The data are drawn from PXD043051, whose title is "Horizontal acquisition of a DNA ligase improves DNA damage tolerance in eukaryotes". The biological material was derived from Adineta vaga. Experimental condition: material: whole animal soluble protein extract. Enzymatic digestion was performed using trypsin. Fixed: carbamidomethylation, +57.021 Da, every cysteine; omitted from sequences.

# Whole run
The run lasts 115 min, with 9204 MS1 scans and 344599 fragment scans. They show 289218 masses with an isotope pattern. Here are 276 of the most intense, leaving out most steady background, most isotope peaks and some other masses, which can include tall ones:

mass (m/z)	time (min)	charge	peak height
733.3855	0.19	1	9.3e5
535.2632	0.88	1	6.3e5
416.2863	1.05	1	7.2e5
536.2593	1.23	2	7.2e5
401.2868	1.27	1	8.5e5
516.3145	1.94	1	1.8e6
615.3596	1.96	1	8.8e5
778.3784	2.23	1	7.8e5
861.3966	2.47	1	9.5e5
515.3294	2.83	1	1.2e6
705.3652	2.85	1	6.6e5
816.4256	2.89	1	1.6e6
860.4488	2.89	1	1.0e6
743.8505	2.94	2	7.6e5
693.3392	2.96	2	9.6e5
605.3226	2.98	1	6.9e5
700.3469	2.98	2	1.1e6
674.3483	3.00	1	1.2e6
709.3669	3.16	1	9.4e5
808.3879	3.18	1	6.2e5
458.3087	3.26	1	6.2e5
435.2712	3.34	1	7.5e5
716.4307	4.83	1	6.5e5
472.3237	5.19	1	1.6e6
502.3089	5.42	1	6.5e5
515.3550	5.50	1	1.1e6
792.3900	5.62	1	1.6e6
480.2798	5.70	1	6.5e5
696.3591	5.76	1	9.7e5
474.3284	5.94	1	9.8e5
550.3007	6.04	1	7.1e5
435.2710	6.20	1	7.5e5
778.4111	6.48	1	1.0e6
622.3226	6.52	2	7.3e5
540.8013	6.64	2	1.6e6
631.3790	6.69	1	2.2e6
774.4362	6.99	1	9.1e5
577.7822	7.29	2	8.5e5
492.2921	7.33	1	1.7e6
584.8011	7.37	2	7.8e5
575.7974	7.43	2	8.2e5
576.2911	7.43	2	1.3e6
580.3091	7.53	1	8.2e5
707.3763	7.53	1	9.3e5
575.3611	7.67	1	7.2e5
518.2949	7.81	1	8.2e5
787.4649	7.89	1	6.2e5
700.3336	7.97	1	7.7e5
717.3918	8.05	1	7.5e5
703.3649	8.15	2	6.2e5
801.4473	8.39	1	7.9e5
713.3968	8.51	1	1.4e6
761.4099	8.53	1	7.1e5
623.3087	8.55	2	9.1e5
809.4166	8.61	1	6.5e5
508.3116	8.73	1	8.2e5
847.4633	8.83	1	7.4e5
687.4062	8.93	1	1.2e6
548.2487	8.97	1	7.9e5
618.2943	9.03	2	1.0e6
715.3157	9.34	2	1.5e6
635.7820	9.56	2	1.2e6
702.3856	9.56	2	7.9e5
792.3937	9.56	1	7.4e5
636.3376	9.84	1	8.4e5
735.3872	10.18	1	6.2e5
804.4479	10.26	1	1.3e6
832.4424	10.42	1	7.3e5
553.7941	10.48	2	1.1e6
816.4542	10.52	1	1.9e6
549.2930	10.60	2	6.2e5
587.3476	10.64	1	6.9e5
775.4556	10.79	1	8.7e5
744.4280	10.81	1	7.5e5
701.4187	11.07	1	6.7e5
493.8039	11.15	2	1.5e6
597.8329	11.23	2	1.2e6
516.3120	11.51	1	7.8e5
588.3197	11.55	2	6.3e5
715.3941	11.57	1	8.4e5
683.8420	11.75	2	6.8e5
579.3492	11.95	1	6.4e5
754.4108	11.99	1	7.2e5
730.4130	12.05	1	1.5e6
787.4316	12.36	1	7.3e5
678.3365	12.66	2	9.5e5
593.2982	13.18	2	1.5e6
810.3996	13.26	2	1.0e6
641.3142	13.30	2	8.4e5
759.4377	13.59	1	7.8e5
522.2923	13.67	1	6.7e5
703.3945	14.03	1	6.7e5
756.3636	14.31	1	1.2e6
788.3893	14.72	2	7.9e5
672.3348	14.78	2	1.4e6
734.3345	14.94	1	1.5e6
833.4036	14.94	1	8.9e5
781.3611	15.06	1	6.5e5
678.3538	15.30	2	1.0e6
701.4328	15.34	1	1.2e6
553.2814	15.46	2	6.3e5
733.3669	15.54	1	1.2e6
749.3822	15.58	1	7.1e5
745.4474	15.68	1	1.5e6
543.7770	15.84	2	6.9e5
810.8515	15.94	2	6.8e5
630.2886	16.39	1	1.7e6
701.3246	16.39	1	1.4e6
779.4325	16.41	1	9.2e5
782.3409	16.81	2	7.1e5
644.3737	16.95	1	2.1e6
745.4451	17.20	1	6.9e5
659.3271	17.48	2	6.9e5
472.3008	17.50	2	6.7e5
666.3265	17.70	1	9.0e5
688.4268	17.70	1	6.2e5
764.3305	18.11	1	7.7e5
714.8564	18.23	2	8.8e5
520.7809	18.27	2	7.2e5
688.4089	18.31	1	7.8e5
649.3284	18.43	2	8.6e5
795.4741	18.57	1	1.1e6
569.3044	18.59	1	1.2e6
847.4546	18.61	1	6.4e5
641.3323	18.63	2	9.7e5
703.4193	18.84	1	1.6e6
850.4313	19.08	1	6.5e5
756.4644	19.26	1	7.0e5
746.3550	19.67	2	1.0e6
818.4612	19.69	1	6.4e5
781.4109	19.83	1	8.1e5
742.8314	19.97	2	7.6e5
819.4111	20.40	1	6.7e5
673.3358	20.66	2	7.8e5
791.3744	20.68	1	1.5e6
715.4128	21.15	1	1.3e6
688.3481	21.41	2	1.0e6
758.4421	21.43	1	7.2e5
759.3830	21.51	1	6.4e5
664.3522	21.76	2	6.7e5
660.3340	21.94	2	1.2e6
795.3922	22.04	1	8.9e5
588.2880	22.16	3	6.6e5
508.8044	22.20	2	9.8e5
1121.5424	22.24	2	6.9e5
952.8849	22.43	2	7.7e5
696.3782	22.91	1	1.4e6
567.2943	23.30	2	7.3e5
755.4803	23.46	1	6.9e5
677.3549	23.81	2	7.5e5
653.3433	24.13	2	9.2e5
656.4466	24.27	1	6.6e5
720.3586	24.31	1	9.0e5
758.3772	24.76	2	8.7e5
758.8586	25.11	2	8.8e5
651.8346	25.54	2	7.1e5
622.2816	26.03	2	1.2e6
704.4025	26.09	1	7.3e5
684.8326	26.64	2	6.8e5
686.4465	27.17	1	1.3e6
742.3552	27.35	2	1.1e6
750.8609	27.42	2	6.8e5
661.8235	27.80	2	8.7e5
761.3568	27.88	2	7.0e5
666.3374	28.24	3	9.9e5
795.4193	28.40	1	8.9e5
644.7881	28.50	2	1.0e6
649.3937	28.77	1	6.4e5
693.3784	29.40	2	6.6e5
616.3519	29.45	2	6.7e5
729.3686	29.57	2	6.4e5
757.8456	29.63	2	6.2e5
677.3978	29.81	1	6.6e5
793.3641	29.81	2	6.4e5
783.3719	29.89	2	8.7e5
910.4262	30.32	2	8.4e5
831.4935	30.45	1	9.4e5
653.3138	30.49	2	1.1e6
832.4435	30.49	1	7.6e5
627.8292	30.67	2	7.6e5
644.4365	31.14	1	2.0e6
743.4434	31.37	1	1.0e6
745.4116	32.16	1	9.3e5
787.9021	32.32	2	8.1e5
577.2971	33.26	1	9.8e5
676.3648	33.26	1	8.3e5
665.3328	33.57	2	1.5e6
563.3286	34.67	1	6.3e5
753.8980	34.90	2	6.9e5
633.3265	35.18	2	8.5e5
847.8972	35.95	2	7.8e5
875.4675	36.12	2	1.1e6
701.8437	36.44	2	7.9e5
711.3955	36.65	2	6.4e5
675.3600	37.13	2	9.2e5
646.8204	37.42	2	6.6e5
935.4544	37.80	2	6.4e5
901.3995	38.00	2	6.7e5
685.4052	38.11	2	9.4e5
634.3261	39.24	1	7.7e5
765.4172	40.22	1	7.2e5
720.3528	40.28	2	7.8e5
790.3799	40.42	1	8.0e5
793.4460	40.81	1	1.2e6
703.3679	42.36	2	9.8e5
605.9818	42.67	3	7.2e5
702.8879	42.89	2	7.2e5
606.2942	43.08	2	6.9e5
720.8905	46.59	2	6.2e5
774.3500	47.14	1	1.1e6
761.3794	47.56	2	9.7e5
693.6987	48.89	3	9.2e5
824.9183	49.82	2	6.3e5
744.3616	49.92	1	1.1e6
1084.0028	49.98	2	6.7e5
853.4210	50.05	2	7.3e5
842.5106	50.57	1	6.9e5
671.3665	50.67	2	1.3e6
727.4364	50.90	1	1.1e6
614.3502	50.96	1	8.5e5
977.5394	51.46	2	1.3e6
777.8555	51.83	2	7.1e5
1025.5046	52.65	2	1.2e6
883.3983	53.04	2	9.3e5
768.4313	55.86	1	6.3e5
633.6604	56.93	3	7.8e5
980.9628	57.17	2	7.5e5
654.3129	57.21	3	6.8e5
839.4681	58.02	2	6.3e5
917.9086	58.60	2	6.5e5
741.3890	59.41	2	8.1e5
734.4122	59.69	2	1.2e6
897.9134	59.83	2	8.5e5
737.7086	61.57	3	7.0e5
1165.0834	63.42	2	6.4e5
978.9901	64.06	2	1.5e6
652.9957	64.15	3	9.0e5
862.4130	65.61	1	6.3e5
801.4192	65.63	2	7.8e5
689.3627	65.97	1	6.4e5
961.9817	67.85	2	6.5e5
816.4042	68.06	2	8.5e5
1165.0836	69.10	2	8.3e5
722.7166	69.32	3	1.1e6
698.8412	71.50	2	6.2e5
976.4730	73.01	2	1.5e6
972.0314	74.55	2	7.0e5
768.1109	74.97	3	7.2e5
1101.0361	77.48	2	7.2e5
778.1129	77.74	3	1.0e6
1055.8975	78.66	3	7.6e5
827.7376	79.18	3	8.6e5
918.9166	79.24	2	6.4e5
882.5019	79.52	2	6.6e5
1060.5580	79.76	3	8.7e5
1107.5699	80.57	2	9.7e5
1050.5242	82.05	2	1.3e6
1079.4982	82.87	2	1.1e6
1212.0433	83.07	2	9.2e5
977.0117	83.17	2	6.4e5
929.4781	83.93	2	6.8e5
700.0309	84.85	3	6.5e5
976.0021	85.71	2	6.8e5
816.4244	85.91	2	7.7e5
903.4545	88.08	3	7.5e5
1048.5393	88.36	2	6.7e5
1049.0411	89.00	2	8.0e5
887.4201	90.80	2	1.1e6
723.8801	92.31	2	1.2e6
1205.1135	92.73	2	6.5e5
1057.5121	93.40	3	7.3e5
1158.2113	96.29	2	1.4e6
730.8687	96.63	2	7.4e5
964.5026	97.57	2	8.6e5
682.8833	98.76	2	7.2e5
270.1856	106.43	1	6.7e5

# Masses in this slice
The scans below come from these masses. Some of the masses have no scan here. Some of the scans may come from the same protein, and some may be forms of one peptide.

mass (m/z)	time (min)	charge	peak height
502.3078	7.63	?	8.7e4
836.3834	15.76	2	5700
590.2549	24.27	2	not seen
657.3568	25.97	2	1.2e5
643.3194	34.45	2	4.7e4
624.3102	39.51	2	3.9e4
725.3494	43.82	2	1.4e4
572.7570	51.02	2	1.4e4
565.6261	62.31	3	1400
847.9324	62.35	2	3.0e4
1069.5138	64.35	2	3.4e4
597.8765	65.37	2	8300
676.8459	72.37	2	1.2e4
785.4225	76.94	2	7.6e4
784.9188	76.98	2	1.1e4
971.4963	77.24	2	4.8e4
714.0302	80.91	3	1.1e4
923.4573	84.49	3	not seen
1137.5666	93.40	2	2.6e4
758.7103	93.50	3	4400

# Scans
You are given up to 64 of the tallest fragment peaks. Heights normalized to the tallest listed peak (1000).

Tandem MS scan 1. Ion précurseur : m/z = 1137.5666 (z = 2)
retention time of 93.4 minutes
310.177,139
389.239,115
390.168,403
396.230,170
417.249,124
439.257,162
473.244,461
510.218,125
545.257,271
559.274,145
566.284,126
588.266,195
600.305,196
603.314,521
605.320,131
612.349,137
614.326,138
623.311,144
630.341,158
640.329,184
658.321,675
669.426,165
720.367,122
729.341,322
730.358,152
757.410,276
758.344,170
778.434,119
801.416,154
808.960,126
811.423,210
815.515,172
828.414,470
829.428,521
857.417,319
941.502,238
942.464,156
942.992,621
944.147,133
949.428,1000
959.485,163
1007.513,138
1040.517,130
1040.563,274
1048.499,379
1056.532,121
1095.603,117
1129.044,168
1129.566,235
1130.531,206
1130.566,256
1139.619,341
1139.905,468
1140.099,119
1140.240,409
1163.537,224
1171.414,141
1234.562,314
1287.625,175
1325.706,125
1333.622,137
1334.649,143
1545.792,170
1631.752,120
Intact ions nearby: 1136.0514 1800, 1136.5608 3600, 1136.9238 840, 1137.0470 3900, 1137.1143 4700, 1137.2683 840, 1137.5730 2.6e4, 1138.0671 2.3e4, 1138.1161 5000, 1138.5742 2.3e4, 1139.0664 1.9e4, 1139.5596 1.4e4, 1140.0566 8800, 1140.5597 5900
Annotation: 310.18 is y2 | 473.24 is y3 | 588.27 is y4 | 949.43 is y7 | 1048.50 is y8 | 1163.54 is y9 | 1234.56 is y10 | 1333.62 is y11 | 1545.79 is y13 | 942.99 is y16(2+) | 1007.51 is y17(2+) | 390.17 is b3 | 600.31 is b5 | 729.34 is b6 | 828.41 is b7 | 941.50 is b8 | 1040.56 is b9 | 1325.71 is b12 | 658.32 is y11-H2O(2+) | 1129.04 is p-NH3(2+) | 439.26 is internal PLEV | 566.28 is internal PEPLE
Peptide call: YPEPLEVLVADVPTYDYYK (very high, 99%)
From: PDZ domain-containing protein (EDS130_LOCUS13098, A0A814EEW8, Adineta ricciae)

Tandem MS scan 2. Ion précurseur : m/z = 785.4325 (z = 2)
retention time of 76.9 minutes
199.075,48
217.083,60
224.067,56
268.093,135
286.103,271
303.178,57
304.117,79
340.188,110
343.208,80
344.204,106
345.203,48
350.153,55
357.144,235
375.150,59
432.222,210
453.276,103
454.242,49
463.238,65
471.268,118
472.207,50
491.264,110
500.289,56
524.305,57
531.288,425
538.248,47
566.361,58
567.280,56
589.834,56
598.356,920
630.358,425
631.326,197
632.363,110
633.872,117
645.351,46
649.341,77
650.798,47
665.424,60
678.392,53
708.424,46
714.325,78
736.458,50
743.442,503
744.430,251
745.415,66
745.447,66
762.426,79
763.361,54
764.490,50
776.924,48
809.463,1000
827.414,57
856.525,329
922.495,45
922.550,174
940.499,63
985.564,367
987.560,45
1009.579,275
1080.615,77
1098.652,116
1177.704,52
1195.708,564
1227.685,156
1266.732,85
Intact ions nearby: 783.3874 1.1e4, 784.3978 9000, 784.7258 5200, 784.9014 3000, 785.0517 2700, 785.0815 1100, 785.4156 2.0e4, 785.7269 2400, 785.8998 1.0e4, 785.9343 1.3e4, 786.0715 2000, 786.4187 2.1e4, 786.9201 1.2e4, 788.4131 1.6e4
Annotation: 303.18 is y2 | 432.22 is y3 | 531.29 is y4 | 630.36 is y5 | 743.44 is y6 | 856.53 is y7 | 985.56 is y8 | 1098.65 is y9 | 1195.71 is y10 | 598.36 is y10(2+) | 1266.73 is y11 | 633.87 is y11(2+) | 1177.70 is y10-H2O | 340.19 is internal PIE | 665.42 is internal PIELLV
Peptide call: DANAPIELLVVEQR via the M+3 peak (high, 95%)
From: PDZ domain-containing protein (EDS130_LOCUS13098, A0A814EEW8, Adineta ricciae)

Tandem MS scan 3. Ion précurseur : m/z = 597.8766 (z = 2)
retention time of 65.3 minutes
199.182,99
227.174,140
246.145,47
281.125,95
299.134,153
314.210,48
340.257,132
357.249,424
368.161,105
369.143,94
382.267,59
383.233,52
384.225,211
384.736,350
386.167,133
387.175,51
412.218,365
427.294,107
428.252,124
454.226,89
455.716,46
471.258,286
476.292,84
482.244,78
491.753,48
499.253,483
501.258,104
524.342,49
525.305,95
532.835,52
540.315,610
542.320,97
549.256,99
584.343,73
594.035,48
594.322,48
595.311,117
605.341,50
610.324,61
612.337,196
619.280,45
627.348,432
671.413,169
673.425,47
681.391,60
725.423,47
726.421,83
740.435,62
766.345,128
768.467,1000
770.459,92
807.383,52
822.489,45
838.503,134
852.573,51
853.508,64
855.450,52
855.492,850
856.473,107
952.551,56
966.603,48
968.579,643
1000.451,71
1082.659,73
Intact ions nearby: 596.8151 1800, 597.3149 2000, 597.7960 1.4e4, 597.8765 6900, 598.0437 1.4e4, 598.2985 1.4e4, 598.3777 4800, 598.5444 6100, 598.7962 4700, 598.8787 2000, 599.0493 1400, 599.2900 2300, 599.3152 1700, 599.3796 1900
Annotation: 357.25 is y3 | 671.41 is y6 | 768.47 is y7 | 384.74 is y7(2+) | 855.49 is y8 | 428.25 is y8(2+) | 968.58 is y9 | 227.17 is b2 | 340.26 is b3 | 427.29 is b4 | 524.34 is b5 | 725.42 is b7 | 838.50 is b8 | 966.60 is b9 | 199.18 is a2 | 281.13 is internal PSN-H2O | 299.13 is internal PSN | 314.21 is internal LIS | 386.17 is internal SPSN | 412.22 is internal PSNI | 540.32 is internal PSNIK
Peptide call: LLISPSNIKPL (very high, 99%)
From: PDZ domain-containing protein (EDS130_LOCUS13098, A0A814EEW8, Adineta ricciae)

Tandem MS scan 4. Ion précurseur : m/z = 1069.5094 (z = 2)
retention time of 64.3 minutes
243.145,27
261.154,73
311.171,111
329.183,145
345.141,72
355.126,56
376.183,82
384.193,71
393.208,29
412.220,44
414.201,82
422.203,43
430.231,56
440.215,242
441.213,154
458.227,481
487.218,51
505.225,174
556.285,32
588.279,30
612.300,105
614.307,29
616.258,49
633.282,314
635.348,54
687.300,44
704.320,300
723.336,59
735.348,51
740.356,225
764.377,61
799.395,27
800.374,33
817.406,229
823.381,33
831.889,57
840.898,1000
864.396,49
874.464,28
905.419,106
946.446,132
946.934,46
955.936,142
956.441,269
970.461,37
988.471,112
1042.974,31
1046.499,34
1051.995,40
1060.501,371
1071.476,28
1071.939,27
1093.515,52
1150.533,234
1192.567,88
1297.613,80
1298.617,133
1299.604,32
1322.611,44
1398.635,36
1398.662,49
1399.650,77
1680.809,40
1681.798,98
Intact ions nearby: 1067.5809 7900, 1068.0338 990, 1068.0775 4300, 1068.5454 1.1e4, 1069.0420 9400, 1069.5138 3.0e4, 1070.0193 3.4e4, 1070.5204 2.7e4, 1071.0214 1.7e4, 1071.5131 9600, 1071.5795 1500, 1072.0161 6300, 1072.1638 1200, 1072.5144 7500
Annotation: 261.15 is y2 | 376.18 is y3 | 505.23 is y4 | 633.28 is y5 | 704.32 is y6 | 817.41 is y7 | 946.45 is y8 | 1093.52 is y9 | 1150.53 is y10 | 1297.61 is y11 | 1398.66 is y12 | 1680.81 is y15 | 840.90 is y15(2+) | 905.42 is y16(2+) | 955.94 is y17(2+) | 329.18 is b3 | 458.23 is b4 | 612.30 is b6 | 740.36 is b7 | 988.47 is b9 | 1192.57 is b11 | 243.15 is y2-H2O | 487.22 is y4-H2O | 616.26 is y5-NH3 | 687.30 is y6-NH3 | 799.40 is y7-H2O | 800.37 is y7-NH3 | 831.89 is y15-H2O(2+) | 946.93 is y17-H2O(2+) | 311.17 is b3-H2O | 440.22 is b4-H2O | 723.34 is b7-NH3 | 823.38 is b8-H2O | 970.46 is b9-H2O | 430.23 is a4 | 1060.50 is p-H2O(2+) | 345.14 is internal NTE | 588.28 is internal PGQTFG | 956.44 is y17(2+) isotope
Peptide call: LNTEPGQTFGFELAQEDNK (very high, 99%)
From: PDZ domain-containing protein (EDS130_LOCUS13098, A0A814EEW8, Adineta ricciae)

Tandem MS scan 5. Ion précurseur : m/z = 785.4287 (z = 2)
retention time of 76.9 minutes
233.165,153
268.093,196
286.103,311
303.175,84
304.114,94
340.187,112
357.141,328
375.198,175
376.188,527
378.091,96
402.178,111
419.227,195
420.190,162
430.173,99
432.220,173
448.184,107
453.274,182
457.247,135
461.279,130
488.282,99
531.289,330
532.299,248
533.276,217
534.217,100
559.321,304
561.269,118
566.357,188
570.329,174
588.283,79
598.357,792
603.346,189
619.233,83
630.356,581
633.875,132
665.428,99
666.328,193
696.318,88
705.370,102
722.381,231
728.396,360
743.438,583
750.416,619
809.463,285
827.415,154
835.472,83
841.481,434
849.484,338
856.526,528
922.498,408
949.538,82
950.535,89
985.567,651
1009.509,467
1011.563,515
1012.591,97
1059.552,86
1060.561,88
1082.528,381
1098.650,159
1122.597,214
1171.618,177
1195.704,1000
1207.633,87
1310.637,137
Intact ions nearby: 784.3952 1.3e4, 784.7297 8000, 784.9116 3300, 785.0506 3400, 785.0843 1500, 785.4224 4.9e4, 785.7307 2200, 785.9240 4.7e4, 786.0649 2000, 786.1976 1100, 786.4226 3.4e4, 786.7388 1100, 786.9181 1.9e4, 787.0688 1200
Annotation: 303.18 is y2 | 432.22 is y3 | 531.29 is y4 | 630.36 is y5 | 743.44 is y6 | 856.53 is y7 | 985.57 is y8 | 1098.65 is y9 | 1195.70 is y10 | 598.36 is y10(2+) | 633.88 is y11(2+) | 340.19 is internal PIE | 453.27 is internal PIEL | 566.36 is internal PIELL
Peptide call: DAN(deam)APIELLVVEQR via the M+2 peak (low, 55%) / DANAPIELLVVEQR via the M+3 peak (very low, 35%)
The extra dalton could be deamidation or an isotope peak.
From: PDZ domain-containing protein (EDS130_LOCUS13098, A0A814EEW8, Adineta ricciae)

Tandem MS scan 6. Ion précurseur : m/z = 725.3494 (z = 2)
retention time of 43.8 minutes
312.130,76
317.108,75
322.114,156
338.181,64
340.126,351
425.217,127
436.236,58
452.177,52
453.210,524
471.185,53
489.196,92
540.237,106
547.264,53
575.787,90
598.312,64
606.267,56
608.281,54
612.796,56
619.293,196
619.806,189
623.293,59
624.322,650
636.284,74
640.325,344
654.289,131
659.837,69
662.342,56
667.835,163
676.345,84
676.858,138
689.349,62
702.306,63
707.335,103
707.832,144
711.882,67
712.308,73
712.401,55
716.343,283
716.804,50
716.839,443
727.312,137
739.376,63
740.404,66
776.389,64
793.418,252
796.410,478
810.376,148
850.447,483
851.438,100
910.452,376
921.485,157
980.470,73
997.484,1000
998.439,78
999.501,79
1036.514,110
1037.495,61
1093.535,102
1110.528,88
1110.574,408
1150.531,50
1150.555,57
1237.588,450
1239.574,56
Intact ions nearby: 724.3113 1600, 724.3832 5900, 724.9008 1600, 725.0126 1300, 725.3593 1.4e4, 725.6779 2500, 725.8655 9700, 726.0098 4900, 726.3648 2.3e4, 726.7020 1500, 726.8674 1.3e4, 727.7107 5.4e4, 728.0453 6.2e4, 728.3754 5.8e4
Annotation: none
Peptide call: unknown

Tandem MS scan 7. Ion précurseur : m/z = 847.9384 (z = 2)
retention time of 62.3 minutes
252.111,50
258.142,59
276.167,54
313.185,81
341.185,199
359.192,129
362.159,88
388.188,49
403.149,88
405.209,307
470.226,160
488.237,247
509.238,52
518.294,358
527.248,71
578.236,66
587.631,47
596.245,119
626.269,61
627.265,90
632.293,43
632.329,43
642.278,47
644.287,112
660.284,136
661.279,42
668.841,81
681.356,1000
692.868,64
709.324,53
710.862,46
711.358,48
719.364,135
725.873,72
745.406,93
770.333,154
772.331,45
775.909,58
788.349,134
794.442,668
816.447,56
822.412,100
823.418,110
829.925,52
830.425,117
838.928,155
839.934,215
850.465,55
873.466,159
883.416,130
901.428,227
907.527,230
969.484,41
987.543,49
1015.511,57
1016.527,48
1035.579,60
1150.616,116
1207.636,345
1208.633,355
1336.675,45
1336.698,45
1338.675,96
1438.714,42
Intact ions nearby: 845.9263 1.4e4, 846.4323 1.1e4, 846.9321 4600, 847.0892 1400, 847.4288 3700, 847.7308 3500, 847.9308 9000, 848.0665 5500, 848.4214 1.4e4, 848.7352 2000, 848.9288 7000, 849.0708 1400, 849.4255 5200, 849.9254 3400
Annotation: 276.17 is y2 | 405.21 is y3 | 518.29 is y4 | 681.36 is y5 | 794.44 is y6 | 907.53 is y7 | 1035.58 is y8 | 1150.62 is y9 | 1207.64 is y10 | 1336.68 is y11 | 668.84 is y11(2+) | 719.36 is y12(2+) | 775.91 is y13(2+) | 258.14 is b3 | 359.19 is b4 | 488.24 is b5 | 660.28 is b7 | 788.35 is b8 | 901.43 is b9 | 388.19 is y3-NH3 | 341.19 is b4-H2O | 470.23 is b5-H2O | 527.25 is b6-H2O | 642.28 is b7-H2O | 770.33 is b8-H2O | 883.42 is b9-H2O | 632.29 is a7 | 838.93 is p-H2O(2+) | 403.15 is internal TEGD | 1208.63 is y10 isotope
Peptide call: SGLTEGDQIIYIETR (very high, 99%)
From: PDZ domain-containing protein (EDS130_LOCUS13098, A0A814EEW8, Adineta ricciae)

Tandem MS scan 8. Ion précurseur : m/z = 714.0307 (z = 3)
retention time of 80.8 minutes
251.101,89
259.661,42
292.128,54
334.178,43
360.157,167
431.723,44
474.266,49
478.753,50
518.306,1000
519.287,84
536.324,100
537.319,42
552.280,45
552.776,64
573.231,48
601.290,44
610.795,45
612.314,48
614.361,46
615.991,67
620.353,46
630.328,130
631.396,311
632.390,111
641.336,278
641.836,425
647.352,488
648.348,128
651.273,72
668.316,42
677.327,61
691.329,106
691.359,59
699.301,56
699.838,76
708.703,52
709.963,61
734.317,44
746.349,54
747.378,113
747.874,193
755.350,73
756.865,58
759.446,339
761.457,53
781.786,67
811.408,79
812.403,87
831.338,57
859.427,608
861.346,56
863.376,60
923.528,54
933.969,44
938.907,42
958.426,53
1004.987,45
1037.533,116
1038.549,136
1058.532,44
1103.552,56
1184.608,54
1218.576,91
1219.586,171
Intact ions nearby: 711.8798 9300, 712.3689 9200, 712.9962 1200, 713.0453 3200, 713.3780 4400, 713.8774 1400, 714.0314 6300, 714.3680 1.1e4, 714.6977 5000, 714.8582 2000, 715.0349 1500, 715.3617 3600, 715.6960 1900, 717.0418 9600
Annotation: 518.31 is y4 | 259.66 is y4(2+) | 631.40 is y5 | 759.45 is y6 | 1037.53 is y8 | 1184.61 is y9 | 641.34 is y10(2+) | 747.38 is y12(2+) | 811.41 is y13(2+) | 519.29 is b5 | 647.35 is b6 | 859.43 is b8 | 478.75 is b9(2+) | 1103.55 is b10 | 552.28 is b10(2+) | 1218.58 is b11 | 691.33 is b12(2+) | 755.35 is b13(2+) | 933.97 is b16(2+) | 614.36 is y5-NH3 | 630.33 is b6-NH3 | 601.29 is b11-NH3(2+) | 746.35 is b13-H2O(2+) | 292.13 is internal YQ | 334.18 is internal GYL | 360.16 is internal DPF | 651.27 is internal PFDYQ | 641.84 is y10(2+) isotope | 747.87 is y12(2+) isotope
Peptide call: KGGYLQPDPFDYQLPFVR (very high, 99%)
From: PDZ domain-containing protein (EDS130_LOCUS13098, A0A814EEW8, Adineta ricciae)

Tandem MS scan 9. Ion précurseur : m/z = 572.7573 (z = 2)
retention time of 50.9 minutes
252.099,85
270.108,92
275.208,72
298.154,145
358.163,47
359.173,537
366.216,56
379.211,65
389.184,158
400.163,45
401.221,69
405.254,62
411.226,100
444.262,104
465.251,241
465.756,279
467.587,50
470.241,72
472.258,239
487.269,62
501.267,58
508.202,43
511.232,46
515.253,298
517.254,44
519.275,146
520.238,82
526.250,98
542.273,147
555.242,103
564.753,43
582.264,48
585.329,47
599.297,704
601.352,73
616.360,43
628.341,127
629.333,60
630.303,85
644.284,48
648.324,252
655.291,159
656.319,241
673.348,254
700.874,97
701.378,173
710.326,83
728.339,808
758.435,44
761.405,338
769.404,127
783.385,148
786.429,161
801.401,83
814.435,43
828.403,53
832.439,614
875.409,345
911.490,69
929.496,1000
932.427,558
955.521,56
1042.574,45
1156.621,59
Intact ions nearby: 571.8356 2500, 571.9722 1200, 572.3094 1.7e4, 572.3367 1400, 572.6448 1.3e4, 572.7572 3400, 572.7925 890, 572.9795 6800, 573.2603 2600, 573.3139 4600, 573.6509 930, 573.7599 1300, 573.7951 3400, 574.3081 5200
Annotation: 379.21 is y3 | 542.27 is y4 | 599.30 is y5 | 728.34 is y6 | 875.41 is y7 | 932.43 is y8 | 515.25 is y9(2+) | 270.11 is b3 | 582.26 is y5-NH3 | 710.33 is y6-H2O | 252.10 is b3-H2O
Peptide call: DPGFEGYGFR (very high, 99%)
From: a variant or close relative of PDZ domain-containing protein (EDS130_LOCUS13098, A0A814EEW8, Adineta ricciae)

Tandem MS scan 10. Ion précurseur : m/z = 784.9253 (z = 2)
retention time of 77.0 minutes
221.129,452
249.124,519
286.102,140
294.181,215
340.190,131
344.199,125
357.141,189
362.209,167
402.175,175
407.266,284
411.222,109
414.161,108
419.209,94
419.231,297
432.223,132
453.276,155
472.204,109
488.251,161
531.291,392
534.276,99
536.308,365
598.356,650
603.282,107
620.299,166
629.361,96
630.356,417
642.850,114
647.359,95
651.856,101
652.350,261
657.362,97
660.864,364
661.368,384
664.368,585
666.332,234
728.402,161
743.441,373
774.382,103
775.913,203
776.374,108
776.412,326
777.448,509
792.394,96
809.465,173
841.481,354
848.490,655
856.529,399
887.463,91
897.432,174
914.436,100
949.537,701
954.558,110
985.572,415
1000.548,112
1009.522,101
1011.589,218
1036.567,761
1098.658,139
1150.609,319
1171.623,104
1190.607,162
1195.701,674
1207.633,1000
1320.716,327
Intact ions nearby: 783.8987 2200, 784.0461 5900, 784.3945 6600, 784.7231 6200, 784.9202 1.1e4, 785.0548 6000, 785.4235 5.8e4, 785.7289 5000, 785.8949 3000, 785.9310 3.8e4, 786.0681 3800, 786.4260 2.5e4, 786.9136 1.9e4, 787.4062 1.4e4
Annotation: 432.22 is y3 | 531.29 is y4 | 630.36 is y5 | 743.44 is y6 | 856.53 is y7 | 985.57 is y8 | 1098.66 is y9 | 1195.70 is y10 | 598.36 is y10(2+) | 775.91 is p-H2O(2+) | 776.41 is p-NH3(2+) | 340.19 is internal PIE | 453.28 is internal PIEL
Peptide call: DSNGPIELLVVEQR (very high, 99%)
From: a variant or close relative of PDZ domain-containing protein (EDS130_LOCUS13098, A0A814EEW8, Adineta ricciae)

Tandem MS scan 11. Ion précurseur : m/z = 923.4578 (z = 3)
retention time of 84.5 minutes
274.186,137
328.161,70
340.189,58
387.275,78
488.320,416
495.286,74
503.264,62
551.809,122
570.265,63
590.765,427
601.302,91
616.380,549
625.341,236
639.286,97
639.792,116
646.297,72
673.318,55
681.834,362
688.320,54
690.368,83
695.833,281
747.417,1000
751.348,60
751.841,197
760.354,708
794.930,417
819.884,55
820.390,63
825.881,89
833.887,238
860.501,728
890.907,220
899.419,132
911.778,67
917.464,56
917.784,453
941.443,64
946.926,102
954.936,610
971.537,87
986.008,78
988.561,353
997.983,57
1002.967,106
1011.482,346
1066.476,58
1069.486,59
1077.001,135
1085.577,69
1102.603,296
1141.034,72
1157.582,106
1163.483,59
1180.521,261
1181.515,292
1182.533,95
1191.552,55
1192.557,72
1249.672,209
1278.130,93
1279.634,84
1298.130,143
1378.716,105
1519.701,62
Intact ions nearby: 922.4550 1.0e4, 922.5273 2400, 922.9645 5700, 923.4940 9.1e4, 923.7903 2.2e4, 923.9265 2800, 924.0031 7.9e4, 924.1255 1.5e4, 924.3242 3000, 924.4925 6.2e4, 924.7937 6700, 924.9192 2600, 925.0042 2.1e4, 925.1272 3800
Annotation: 274.19 is y2 | 387.28 is y3 | 328.16 is b3 | 570.27 is b5 | 1066.48 is b9 | 1180.52 is b10 | 590.77 is b10(2+) | 639.29 is b11(2+) | 825.88 is b14(2+) | 946.93 is b16(2+) | 1163.48 is b10-NH3 | 1181.52 is b20-NH3(2+) | 639.79 is b11(2+) isotope
Peptide call: VNNQNVEHMNPPEFNQLMQNLVR via the M+3 peak (low, 50%)
From: a variant or close relative of PDZ domain-containing protein (EDS130_LOCUS13098, A0A814EEW8, Adineta ricciae), if the peptide is right

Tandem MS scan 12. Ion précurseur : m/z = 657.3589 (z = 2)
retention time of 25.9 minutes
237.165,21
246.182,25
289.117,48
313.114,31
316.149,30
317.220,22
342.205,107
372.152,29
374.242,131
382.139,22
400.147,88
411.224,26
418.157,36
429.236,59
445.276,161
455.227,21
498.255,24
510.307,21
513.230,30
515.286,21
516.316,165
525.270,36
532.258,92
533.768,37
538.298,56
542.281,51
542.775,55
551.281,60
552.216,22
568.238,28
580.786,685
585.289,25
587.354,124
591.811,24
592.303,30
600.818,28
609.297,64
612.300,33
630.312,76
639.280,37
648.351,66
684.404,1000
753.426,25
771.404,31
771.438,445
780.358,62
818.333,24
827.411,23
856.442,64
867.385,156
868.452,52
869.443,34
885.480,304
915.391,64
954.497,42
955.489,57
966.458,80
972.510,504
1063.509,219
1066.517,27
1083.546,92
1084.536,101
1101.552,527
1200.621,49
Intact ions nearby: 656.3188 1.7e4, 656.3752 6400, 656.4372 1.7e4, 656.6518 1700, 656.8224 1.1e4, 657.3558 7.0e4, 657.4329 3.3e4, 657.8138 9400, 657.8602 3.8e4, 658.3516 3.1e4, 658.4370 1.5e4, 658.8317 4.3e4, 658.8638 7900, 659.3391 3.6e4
Annotation: 317.22 is y3 | 374.24 is y4 | 445.28 is y5 | 516.32 is y6 | 587.35 is y7 | 684.40 is y8 | 771.44 is y9 | 885.48 is y10 | 972.51 is y11 | 1101.55 is y12 | 551.28 is y12(2+) | 1200.62 is y13 | 600.82 is y13(2+) | 342.21 is b3 | 429.24 is b4 | 630.31 is b6 | 869.44 is b9 | 753.43 is y9-H2O | 868.45 is y10-NH3 | 954.50 is y11-H2O | 955.49 is y11-NH3 | 1083.55 is y12-H2O | 1084.54 is y12-NH3 | 542.28 is y12-H2O(2+) | 542.78 is y12-NH3(2+) | 591.81 is y13-H2O(2+) | 592.30 is y13-NH3(2+) | 411.22 is b4-H2O | 525.27 is b5-H2O | 612.30 is b6-H2O | 648.35 is p-H2O(2+) | 289.12 is internal SNS | 316.15 is internal VES | 418.16 is internal ESNS
Peptide call: LVESNSPAAAGGLK (very high, 99%)
From: a variant or close relative of PDZ domain-containing protein (EDS130_LOCUS13098, A0A814EEW8, Adineta ricciae)

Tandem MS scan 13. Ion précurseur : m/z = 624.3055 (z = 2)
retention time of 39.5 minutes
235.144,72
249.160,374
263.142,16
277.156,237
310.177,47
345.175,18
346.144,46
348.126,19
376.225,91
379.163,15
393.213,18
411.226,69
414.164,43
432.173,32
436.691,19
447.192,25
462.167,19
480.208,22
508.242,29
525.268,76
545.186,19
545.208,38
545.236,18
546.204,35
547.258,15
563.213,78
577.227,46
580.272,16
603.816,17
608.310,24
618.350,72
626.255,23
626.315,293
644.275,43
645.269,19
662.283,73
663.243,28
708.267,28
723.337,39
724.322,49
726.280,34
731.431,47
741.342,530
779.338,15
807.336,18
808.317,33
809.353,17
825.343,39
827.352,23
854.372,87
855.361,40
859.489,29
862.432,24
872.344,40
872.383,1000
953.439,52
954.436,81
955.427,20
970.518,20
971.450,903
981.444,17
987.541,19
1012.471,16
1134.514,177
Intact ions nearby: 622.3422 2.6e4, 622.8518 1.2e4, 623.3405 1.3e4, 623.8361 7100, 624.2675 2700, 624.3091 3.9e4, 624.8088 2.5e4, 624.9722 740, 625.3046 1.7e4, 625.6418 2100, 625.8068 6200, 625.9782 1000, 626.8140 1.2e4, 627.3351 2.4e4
Annotation: 310.18 is y2 | 411.23 is y3 | 525.27 is y4 | 626.32 is y5 | 741.34 is y6 | 872.38 is y7 | 436.69 is y7(2+) | 971.45 is y8 | 1134.51 is y9 | 277.16 is b2 | 376.23 is b3 | 723.34 is b6 | 393.21 is y3-H2O | 508.24 is y4-NH3 | 608.31 is y5-H2O | 724.32 is y6-NH3 | 854.37 is y7-H2O | 855.36 is y7-NH3 | 953.44 is y8-H2O | 249.16 is a2 | 346.14 is internal VMD | 379.16 is internal NTY | 432.17 is internal DTNT | 447.19 is internal VMDT | 462.17 is internal MDTN | 480.21 is internal TNTY
Peptide call: LYVMDTNTYK (very high, 99%)
From: PDZ domain-containing protein (EDS130_LOCUS13098, A0A814EEW8, Adineta ricciae)

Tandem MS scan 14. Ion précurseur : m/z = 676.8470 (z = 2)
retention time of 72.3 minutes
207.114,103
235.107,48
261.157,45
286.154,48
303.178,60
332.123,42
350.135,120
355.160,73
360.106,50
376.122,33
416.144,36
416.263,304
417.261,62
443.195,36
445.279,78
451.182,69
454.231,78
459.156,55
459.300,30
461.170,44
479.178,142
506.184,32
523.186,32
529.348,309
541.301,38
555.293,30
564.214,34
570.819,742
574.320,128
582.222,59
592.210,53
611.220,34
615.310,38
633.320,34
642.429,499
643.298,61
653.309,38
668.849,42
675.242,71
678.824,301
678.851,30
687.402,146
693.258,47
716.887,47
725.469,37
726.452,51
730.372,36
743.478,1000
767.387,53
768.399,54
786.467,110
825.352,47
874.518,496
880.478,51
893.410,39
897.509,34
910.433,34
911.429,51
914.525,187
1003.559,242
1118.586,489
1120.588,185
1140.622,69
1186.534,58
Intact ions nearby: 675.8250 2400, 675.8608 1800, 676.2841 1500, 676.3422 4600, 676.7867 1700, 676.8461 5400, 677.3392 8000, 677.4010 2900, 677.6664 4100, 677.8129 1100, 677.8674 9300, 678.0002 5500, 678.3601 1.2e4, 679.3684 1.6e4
Annotation: 303.18 is y2 | 416.26 is y3 | 529.35 is y4 | 642.43 is y5 | 743.48 is y6 | 874.52 is y7 | 1003.56 is y8 | 1118.59 is y9 | 235.11 is b2 | 350.14 is b3 | 479.18 is b4 | 286.15 is y2-NH3 | 725.47 is y6-H2O | 726.45 is y6-NH3 | 332.12 is b3-H2O | 461.17 is b4-H2O | 592.21 is b5-H2O | 693.26 is b6-H2O | 207.11 is a2 | 451.18 is a4 | 523.19 is internal FDEM
Peptide call: SFDEMTLLIQR (very high, 99%)
From: PDZ domain-containing protein (EDS130_LOCUS13098, A0A814EEW8, Adineta ricciae)

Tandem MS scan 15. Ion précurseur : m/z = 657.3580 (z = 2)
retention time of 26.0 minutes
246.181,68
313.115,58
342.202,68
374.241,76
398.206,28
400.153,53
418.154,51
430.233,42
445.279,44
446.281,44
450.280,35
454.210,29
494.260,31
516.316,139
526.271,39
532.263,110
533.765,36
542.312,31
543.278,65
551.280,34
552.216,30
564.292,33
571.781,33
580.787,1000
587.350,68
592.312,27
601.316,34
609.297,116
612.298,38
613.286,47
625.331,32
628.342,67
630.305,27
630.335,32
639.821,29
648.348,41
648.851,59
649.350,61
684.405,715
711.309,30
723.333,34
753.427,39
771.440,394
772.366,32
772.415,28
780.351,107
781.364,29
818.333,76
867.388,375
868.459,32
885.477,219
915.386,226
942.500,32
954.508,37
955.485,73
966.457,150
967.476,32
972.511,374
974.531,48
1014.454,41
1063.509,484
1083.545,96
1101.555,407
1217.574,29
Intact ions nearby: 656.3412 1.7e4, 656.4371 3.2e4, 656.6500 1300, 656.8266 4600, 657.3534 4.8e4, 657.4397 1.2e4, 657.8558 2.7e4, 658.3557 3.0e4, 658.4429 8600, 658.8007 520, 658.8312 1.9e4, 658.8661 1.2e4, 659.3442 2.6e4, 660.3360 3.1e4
Same precursor as scan 12 and at about the same time. Recurring here: scan 12's y6, y7, y8, y9, y10, y11, y12 and y12(2+).
Annotation: 374.24 is y4 | 445.28 is y5 | 516.32 is y6 | 587.35 is y7 | 684.41 is y8 | 771.44 is y9 | 885.48 is y10 | 972.51 is y11 | 1101.56 is y12 | 551.28 is y12(2+) | 342.20 is b3 | 543.28 is b5 | 630.31 is b6 | 753.43 is y9-H2O | 868.46 is y10-NH3 | 954.51 is y11-H2O | 955.49 is y11-NH3 | 1083.55 is y12-H2O | 612.30 is b6-H2O | 613.29 is b6-NH3 | 781.36 is b8-NH3 | 648.35 is p-H2O(2+) | 648.85 is p-NH3(2+) | 418.15 is internal ESNS | 649.35 is p-NH3(2+) isotope
Peptide call: LVESNSPAAAGGLK (very high, 99%)
From: a variant or close relative of PDZ domain-containing protein (EDS130_LOCUS13098, A0A814EEW8, Adineta ricciae)

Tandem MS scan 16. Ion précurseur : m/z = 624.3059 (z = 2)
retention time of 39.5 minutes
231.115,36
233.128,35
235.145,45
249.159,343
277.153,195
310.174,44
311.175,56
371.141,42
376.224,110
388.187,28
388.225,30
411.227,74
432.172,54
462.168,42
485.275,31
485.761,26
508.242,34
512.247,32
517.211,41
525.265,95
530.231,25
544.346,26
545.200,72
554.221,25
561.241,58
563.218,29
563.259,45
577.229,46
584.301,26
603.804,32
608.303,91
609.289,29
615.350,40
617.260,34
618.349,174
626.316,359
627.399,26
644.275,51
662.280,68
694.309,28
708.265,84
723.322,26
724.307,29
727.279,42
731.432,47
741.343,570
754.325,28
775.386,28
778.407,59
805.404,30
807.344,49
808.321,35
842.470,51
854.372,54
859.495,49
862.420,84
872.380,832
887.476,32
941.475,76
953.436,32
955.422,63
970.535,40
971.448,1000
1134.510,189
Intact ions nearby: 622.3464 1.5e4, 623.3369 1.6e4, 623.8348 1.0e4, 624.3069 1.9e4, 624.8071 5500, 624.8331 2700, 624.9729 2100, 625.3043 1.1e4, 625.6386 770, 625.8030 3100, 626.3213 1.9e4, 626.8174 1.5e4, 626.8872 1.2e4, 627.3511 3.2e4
Same precursor as scan 13 and at about the same time. Recurring here: that scan's y2, y3, y4, y5, y6, y7, y8 and y9.
Annotation: 310.17 is y2 | 411.23 is y3 | 525.27 is y4 | 626.32 is y5 | 741.34 is y6 | 872.38 is y7 | 971.45 is y8 | 1134.51 is y9 | 277.15 is b2 | 376.22 is b3 | 508.24 is y4-NH3 | 608.30 is y5-H2O | 609.29 is y5-NH3 | 723.32 is y6-H2O | 724.31 is y6-NH3 | 854.37 is y7-H2O | 953.44 is y8-H2O | 249.16 is a2 | 231.12 is internal VM | 432.17 is internal DTNT | 462.17 is internal MDTN
Peptide call: LYVMDTNTYK (very high, 99%)
From: PDZ domain-containing protein (EDS130_LOCUS13098, A0A814EEW8, Adineta ricciae)

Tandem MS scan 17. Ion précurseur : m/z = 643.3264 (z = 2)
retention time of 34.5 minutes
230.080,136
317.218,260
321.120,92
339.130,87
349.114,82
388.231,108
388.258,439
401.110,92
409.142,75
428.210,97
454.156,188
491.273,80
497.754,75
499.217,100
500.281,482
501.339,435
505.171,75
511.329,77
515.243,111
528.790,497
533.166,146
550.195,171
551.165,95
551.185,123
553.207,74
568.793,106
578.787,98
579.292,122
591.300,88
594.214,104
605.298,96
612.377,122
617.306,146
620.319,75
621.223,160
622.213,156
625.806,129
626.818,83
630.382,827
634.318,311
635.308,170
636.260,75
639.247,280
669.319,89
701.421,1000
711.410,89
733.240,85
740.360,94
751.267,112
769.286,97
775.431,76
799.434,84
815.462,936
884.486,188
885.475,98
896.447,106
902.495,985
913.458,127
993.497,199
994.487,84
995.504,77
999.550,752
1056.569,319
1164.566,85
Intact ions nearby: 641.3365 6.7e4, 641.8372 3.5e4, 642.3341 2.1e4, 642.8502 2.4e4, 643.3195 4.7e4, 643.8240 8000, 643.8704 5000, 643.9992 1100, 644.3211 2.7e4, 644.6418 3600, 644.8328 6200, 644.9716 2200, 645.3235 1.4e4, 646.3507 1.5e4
Annotation: 317.22 is y3 | 388.26 is y4 | 501.34 is y5 | 630.38 is y6 | 701.42 is y7 | 815.46 is y8 | 902.50 is y9 | 999.55 is y10 | 500.28 is y10(2+) | 1056.57 is y11 | 528.79 is y11(2+) | 230.08 is b2 | 612.38 is y6-H2O | 884.49 is y9-H2O | 885.48 is y9-NH3 | 491.27 is y10-H2O(2+) | 454.16 is b5-NH3 | 634.32 is p-H2O(2+) | 499.22 is internal PSNAE
Peptide call: DNGPSNAELAGIK (very high, 99%)
From: a variant or close relative of PDZ domain-containing protein (EDS130_LOCUS13098, A0A814EEW8, Adineta ricciae)

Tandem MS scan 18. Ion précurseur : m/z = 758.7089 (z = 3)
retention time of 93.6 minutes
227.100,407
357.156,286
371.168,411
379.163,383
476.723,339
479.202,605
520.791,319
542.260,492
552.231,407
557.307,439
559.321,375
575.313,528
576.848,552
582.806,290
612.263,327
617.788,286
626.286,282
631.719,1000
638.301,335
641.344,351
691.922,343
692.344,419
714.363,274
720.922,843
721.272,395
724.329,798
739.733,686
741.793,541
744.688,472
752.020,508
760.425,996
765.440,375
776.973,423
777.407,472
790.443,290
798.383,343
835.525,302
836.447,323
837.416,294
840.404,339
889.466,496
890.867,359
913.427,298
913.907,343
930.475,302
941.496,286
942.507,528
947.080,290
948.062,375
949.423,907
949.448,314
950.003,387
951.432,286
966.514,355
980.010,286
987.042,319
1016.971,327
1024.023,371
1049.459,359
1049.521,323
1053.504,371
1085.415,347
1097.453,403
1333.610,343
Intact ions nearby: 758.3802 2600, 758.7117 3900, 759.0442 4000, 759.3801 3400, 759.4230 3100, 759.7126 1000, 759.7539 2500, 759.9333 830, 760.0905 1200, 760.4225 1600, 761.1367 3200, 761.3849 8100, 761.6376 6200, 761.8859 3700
Same neutral mass as scan 1, in a different charge state and at about the same time. The peaks in common include scan 1's b8, y7 and y11.
Annotation: 949.42 is y7 | 617.79 is y10(2+) | 1333.61 is y11 | 941.50 is b8
Peptide call: YPEPLEVLVADVPTYDYYK (low, 60%)
From: PDZ domain-containing protein (EDS130_LOCUS13098, A0A814EEW8, Adineta ricciae), if the peptide is right

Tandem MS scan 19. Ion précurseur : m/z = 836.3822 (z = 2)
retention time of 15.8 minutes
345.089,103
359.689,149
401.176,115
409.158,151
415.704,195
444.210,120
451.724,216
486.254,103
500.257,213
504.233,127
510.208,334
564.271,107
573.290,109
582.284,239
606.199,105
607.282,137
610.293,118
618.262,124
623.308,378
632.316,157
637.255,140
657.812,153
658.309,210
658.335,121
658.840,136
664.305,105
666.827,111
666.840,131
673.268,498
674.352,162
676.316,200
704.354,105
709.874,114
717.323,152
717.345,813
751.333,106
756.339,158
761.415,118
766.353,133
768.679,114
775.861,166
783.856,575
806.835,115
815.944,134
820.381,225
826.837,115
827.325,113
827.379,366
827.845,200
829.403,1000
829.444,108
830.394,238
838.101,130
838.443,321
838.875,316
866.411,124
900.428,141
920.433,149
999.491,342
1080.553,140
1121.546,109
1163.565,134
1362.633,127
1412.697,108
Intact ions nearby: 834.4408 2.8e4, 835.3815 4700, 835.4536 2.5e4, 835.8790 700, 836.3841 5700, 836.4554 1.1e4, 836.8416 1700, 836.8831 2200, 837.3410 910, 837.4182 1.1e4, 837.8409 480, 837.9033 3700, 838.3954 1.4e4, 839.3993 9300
Annotation: 409.16 is y4 | 510.21 is y5 | 673.27 is y6 | 564.27 is b5 | 829.40 is b7 | 900.43 is b8 | 999.49 is b9 | 500.26 is b9(2+) | 632.32 is b11(2+) | 783.86 is b14(2+) | 623.31 is b11-H2O(2+) | 666.83 is b12-H2O(2+) | 717.35 is b13-H2O(2+) | 827.38 is p-H2O(2+)
Peptide call: HVTPEHQAVYTSTDS (very high, 99%)
From: PDZ domain-containing protein (EDS130_LOCUS13098, A0A814EEW8, Adineta ricciae)

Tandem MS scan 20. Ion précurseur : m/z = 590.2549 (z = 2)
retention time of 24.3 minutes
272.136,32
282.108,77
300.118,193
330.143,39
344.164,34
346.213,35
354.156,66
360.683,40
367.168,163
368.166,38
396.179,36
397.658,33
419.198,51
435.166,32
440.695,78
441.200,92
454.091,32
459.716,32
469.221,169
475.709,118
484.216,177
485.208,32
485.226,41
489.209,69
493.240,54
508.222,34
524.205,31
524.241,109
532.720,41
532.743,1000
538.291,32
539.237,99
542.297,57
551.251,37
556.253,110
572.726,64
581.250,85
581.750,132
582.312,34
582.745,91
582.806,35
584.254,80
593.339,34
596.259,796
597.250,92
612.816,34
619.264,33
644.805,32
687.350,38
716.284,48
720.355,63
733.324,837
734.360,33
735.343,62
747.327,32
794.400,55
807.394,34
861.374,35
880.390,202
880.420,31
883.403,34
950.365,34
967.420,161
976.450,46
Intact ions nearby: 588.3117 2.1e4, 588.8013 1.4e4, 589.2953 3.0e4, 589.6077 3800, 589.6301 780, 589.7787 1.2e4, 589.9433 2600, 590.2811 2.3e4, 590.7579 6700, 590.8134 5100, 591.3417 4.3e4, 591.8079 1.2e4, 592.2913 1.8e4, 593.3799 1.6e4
Annotation: 539.24 is y4 | 596.26 is y5 | 733.32 is y6 | 367.17 is y6(2+) | 880.39 is y7 | 440.70 is y7(2+) | 967.42 is y8 | 484.22 is y8(2+) | 532.74 is y9(2+) | 300.12 is b3 | 584.25 is b5 | 716.28 is y6-NH3 | 475.71 is y8-NH3(2+) | 282.11 is b3-H2O | 556.25 is a5 | 581.25 is p-H2O(2+) | 581.75 is p-NH3(2+) | 469.22 is internal PSFH
Peptide call: DPSFHGCGFR (very high, 99%)
From: PDZ domain-containing protein (EDS130_LOCUS13098, A0A814EEW8, Adineta ricciae)

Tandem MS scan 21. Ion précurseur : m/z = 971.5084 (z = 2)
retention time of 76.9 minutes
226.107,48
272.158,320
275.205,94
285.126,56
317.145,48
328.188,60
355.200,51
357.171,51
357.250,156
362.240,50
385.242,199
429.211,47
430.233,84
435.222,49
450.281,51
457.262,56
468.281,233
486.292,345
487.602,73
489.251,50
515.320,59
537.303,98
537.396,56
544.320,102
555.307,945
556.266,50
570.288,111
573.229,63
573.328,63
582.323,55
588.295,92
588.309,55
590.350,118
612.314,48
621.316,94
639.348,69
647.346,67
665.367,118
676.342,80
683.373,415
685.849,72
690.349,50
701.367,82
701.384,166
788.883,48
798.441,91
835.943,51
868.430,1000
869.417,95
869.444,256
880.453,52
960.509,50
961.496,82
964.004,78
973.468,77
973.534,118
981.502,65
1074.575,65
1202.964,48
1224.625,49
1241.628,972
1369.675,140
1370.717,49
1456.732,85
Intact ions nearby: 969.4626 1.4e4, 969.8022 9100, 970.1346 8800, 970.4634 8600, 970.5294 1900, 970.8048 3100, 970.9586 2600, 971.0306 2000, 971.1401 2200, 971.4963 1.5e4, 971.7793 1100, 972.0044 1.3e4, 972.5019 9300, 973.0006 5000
Annotation: 555.31 is y4 | 868.43 is y7 | 981.50 is y8 | 1241.63 is y10 | 621.32 is y10(2+) | 1369.68 is y11 | 1456.73 is y12 | 835.94 is y14(2+) | 272.16 is b3 | 385.24 is b4 | 486.29 is b5 | 573.33 is b6 | 701.38 is b7 | 798.44 is b8 | 961.50 is b9 | 1074.58 is b10 | 1224.63 is y10-NH3 | 612.31 is y10-H2O(2+) | 676.34 is y11-H2O(2+) | 468.28 is b5-H2O | 683.37 is b7-H2O | 357.25 is a4 | 317.15 is internal TSQ
Peptide call: SALITSQPYLPTDPWPR (low, 50%) / SALLTSQPYLPTDPWPR (low, 50%)
These differ only by I and L, which have the same mass.
From: a variant or close relative of PDZ domain-containing protein (EDS130_LOCUS13098, A0A814EEW8, Adineta ricciae)

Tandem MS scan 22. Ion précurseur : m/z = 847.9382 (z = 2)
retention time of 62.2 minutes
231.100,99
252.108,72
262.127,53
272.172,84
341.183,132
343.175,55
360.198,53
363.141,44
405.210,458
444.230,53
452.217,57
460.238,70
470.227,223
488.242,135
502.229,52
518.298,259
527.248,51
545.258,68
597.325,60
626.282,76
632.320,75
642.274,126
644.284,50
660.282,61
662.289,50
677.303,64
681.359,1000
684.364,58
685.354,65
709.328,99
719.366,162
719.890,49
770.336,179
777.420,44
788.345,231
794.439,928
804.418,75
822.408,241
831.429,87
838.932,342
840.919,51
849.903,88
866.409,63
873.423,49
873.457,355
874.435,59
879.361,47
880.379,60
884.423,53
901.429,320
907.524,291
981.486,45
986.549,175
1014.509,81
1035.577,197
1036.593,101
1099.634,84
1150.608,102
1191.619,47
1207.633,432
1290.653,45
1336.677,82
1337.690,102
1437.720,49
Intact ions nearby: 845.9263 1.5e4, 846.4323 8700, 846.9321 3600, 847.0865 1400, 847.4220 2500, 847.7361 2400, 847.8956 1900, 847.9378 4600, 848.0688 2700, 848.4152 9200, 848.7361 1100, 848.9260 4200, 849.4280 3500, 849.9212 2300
The same precursor as scan 7 and at about the same time. Shared peaks include scan 7's y5, y6, y7, y8, y9, y10, y11 and y12(2+).
Annotation: 405.21 is y3 | 518.30 is y4 | 681.36 is y5 | 794.44 is y6 | 907.52 is y7 | 1035.58 is y8 | 1150.61 is y9 | 1207.63 is y10 | 1336.68 is y11 | 1437.72 is y12 | 719.37 is y12(2+) | 804.42 is y14(2+) | 488.24 is b5 | 545.26 is b6 | 660.28 is b7 | 788.35 is b8 | 901.43 is b9 | 1014.51 is b10 | 1290.65 is b12 | 777.42 is y6-NH3 | 341.18 is b4-H2O | 470.23 is b5-H2O | 527.25 is b6-H2O | 642.27 is b7-H2O | 770.34 is b8-H2O | 460.24 is a5 | 838.93 is p-H2O(2+) | 1337.69 is y11 isotope
Peptide call: SGLTEGDQIIYIETR (very high, 99%)
From: PDZ domain-containing protein (EDS130_LOCUS13098, A0A814EEW8, Adineta ricciae)

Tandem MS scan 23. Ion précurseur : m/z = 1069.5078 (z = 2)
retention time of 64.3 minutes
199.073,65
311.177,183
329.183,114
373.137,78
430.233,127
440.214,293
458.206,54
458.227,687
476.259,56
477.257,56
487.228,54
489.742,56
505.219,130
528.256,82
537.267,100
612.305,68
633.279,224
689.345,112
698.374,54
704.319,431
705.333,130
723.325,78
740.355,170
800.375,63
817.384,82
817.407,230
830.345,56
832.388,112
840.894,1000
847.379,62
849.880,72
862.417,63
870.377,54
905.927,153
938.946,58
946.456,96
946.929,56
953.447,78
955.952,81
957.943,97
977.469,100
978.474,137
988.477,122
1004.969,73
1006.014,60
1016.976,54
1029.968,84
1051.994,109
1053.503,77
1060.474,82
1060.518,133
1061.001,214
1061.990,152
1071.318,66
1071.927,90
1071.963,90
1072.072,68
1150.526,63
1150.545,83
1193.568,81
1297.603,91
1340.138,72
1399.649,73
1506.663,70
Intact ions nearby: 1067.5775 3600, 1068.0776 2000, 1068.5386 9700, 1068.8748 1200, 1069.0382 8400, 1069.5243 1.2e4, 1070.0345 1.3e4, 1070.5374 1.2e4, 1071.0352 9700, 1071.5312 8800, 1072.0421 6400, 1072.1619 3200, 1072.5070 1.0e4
The same precursor as scan 4 and at about the same time. The peaks in common include scan 4's y5, y6, y7, y8, y10, y11, y15(2+) and y17(2+).
Annotation: 505.22 is y4 | 633.28 is y5 | 704.32 is y6 | 817.41 is y7 | 946.46 is y8 | 1150.55 is y10 | 1297.60 is y11 | 840.89 is y15(2+) | 955.95 is y17(2+) | 329.18 is b3 | 458.23 is b4 | 612.31 is b6 | 740.36 is b7 | 988.48 is b9 | 800.38 is y7-NH3 | 832.39 is y15-NH3(2+) | 946.93 is y17-H2O(2+) | 311.18 is b3-H2O | 440.21 is b4-H2O | 537.27 is b5-H2O | 723.33 is b7-NH3 | 430.23 is a4 | 1060.52 is p-H2O(2+) | 1061.00 is p-NH3(2+) | 373.14 is internal QED
Peptide call: LNTEPGQTFGFELAQEDNK (very high, 99%)
From: PDZ domain-containing protein (EDS130_LOCUS13098, A0A814EEW8, Adineta ricciae)

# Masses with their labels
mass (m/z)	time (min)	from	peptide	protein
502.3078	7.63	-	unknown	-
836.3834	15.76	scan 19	HVTPEHQAVYTSTDS	PDZ domain-containing protein (A0A814EEW8)
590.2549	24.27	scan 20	DPSFHGCGFR	PDZ domain-containing protein (A0A814EEW8)
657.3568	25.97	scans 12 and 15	LVESNSPAAAGGLK	a variant or close relative of PDZ domain-containing protein (A0A814EEW8)
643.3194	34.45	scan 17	DNGPSNAELAGIK	a variant or close relative of PDZ domain-containing protein (A0A814EEW8)
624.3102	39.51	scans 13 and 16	LYVMDTNTYK	PDZ domain-containing protein (A0A814EEW8)
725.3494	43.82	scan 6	unknown	-
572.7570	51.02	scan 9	DPGFEGYGFR	a variant or close relative of PDZ domain-containing protein (A0A814EEW8)
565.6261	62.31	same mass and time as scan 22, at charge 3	SGLTEGDQIIYIETR	PDZ domain-containing protein (A0A814EEW8)
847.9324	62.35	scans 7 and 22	SGLTEGDQIIYIETR	PDZ domain-containing protein (A0A814EEW8)
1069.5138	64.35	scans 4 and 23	LNTEPGQTFGFELAQEDNK	PDZ domain-containing protein (A0A814EEW8)
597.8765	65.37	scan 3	LLISPSNIKPL	PDZ domain-containing protein (A0A814EEW8)
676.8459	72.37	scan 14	SFDEMTLLIQR	PDZ domain-containing protein (A0A814EEW8)
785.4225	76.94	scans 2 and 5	DANAPIELLVVEQR via the M+3 peak	PDZ domain-containing protein (A0A814EEW8)
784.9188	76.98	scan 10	DSNGPIELLVVEQR	a variant or close relative of PDZ domain-containing protein (A0A814EEW8)
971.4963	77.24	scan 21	SALITSQPYLPTDPWPR (I or L uncertain)	a variant or close relative of PDZ domain-containing protein (A0A814EEW8)
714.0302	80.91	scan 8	KGGYLQPDPFDYQLPFVR	PDZ domain-containing protein (A0A814EEW8)
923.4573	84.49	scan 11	VNNQNVEHMNPPEFNQLMQNLVR via the M+3 peak (uncertain)	a variant or close relative of PDZ domain-containing protein (A0A814EEW8), if the peptide is right
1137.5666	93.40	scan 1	YPEPLEVLVADVPTYDYYK	PDZ domain-containing protein (A0A814EEW8)
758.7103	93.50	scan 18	YPEPLEVLVADVPTYDYYK (uncertain)	PDZ domain-containing protein (A0A814EEW8), if the peptide is right

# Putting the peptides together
- Scans 1, 2, 3, 4, 5, 7, 8, 9, 10, 12, 13, 14, 15, 16, 17, 19, 20, 21, 22 and 23: 15 peptides of PDZ domain-containing protein (EDS130_LOCUS13098, A0A814EEW8, Adineta ricciae) or of its close relatives. Scans 11 and 18 may belong here too.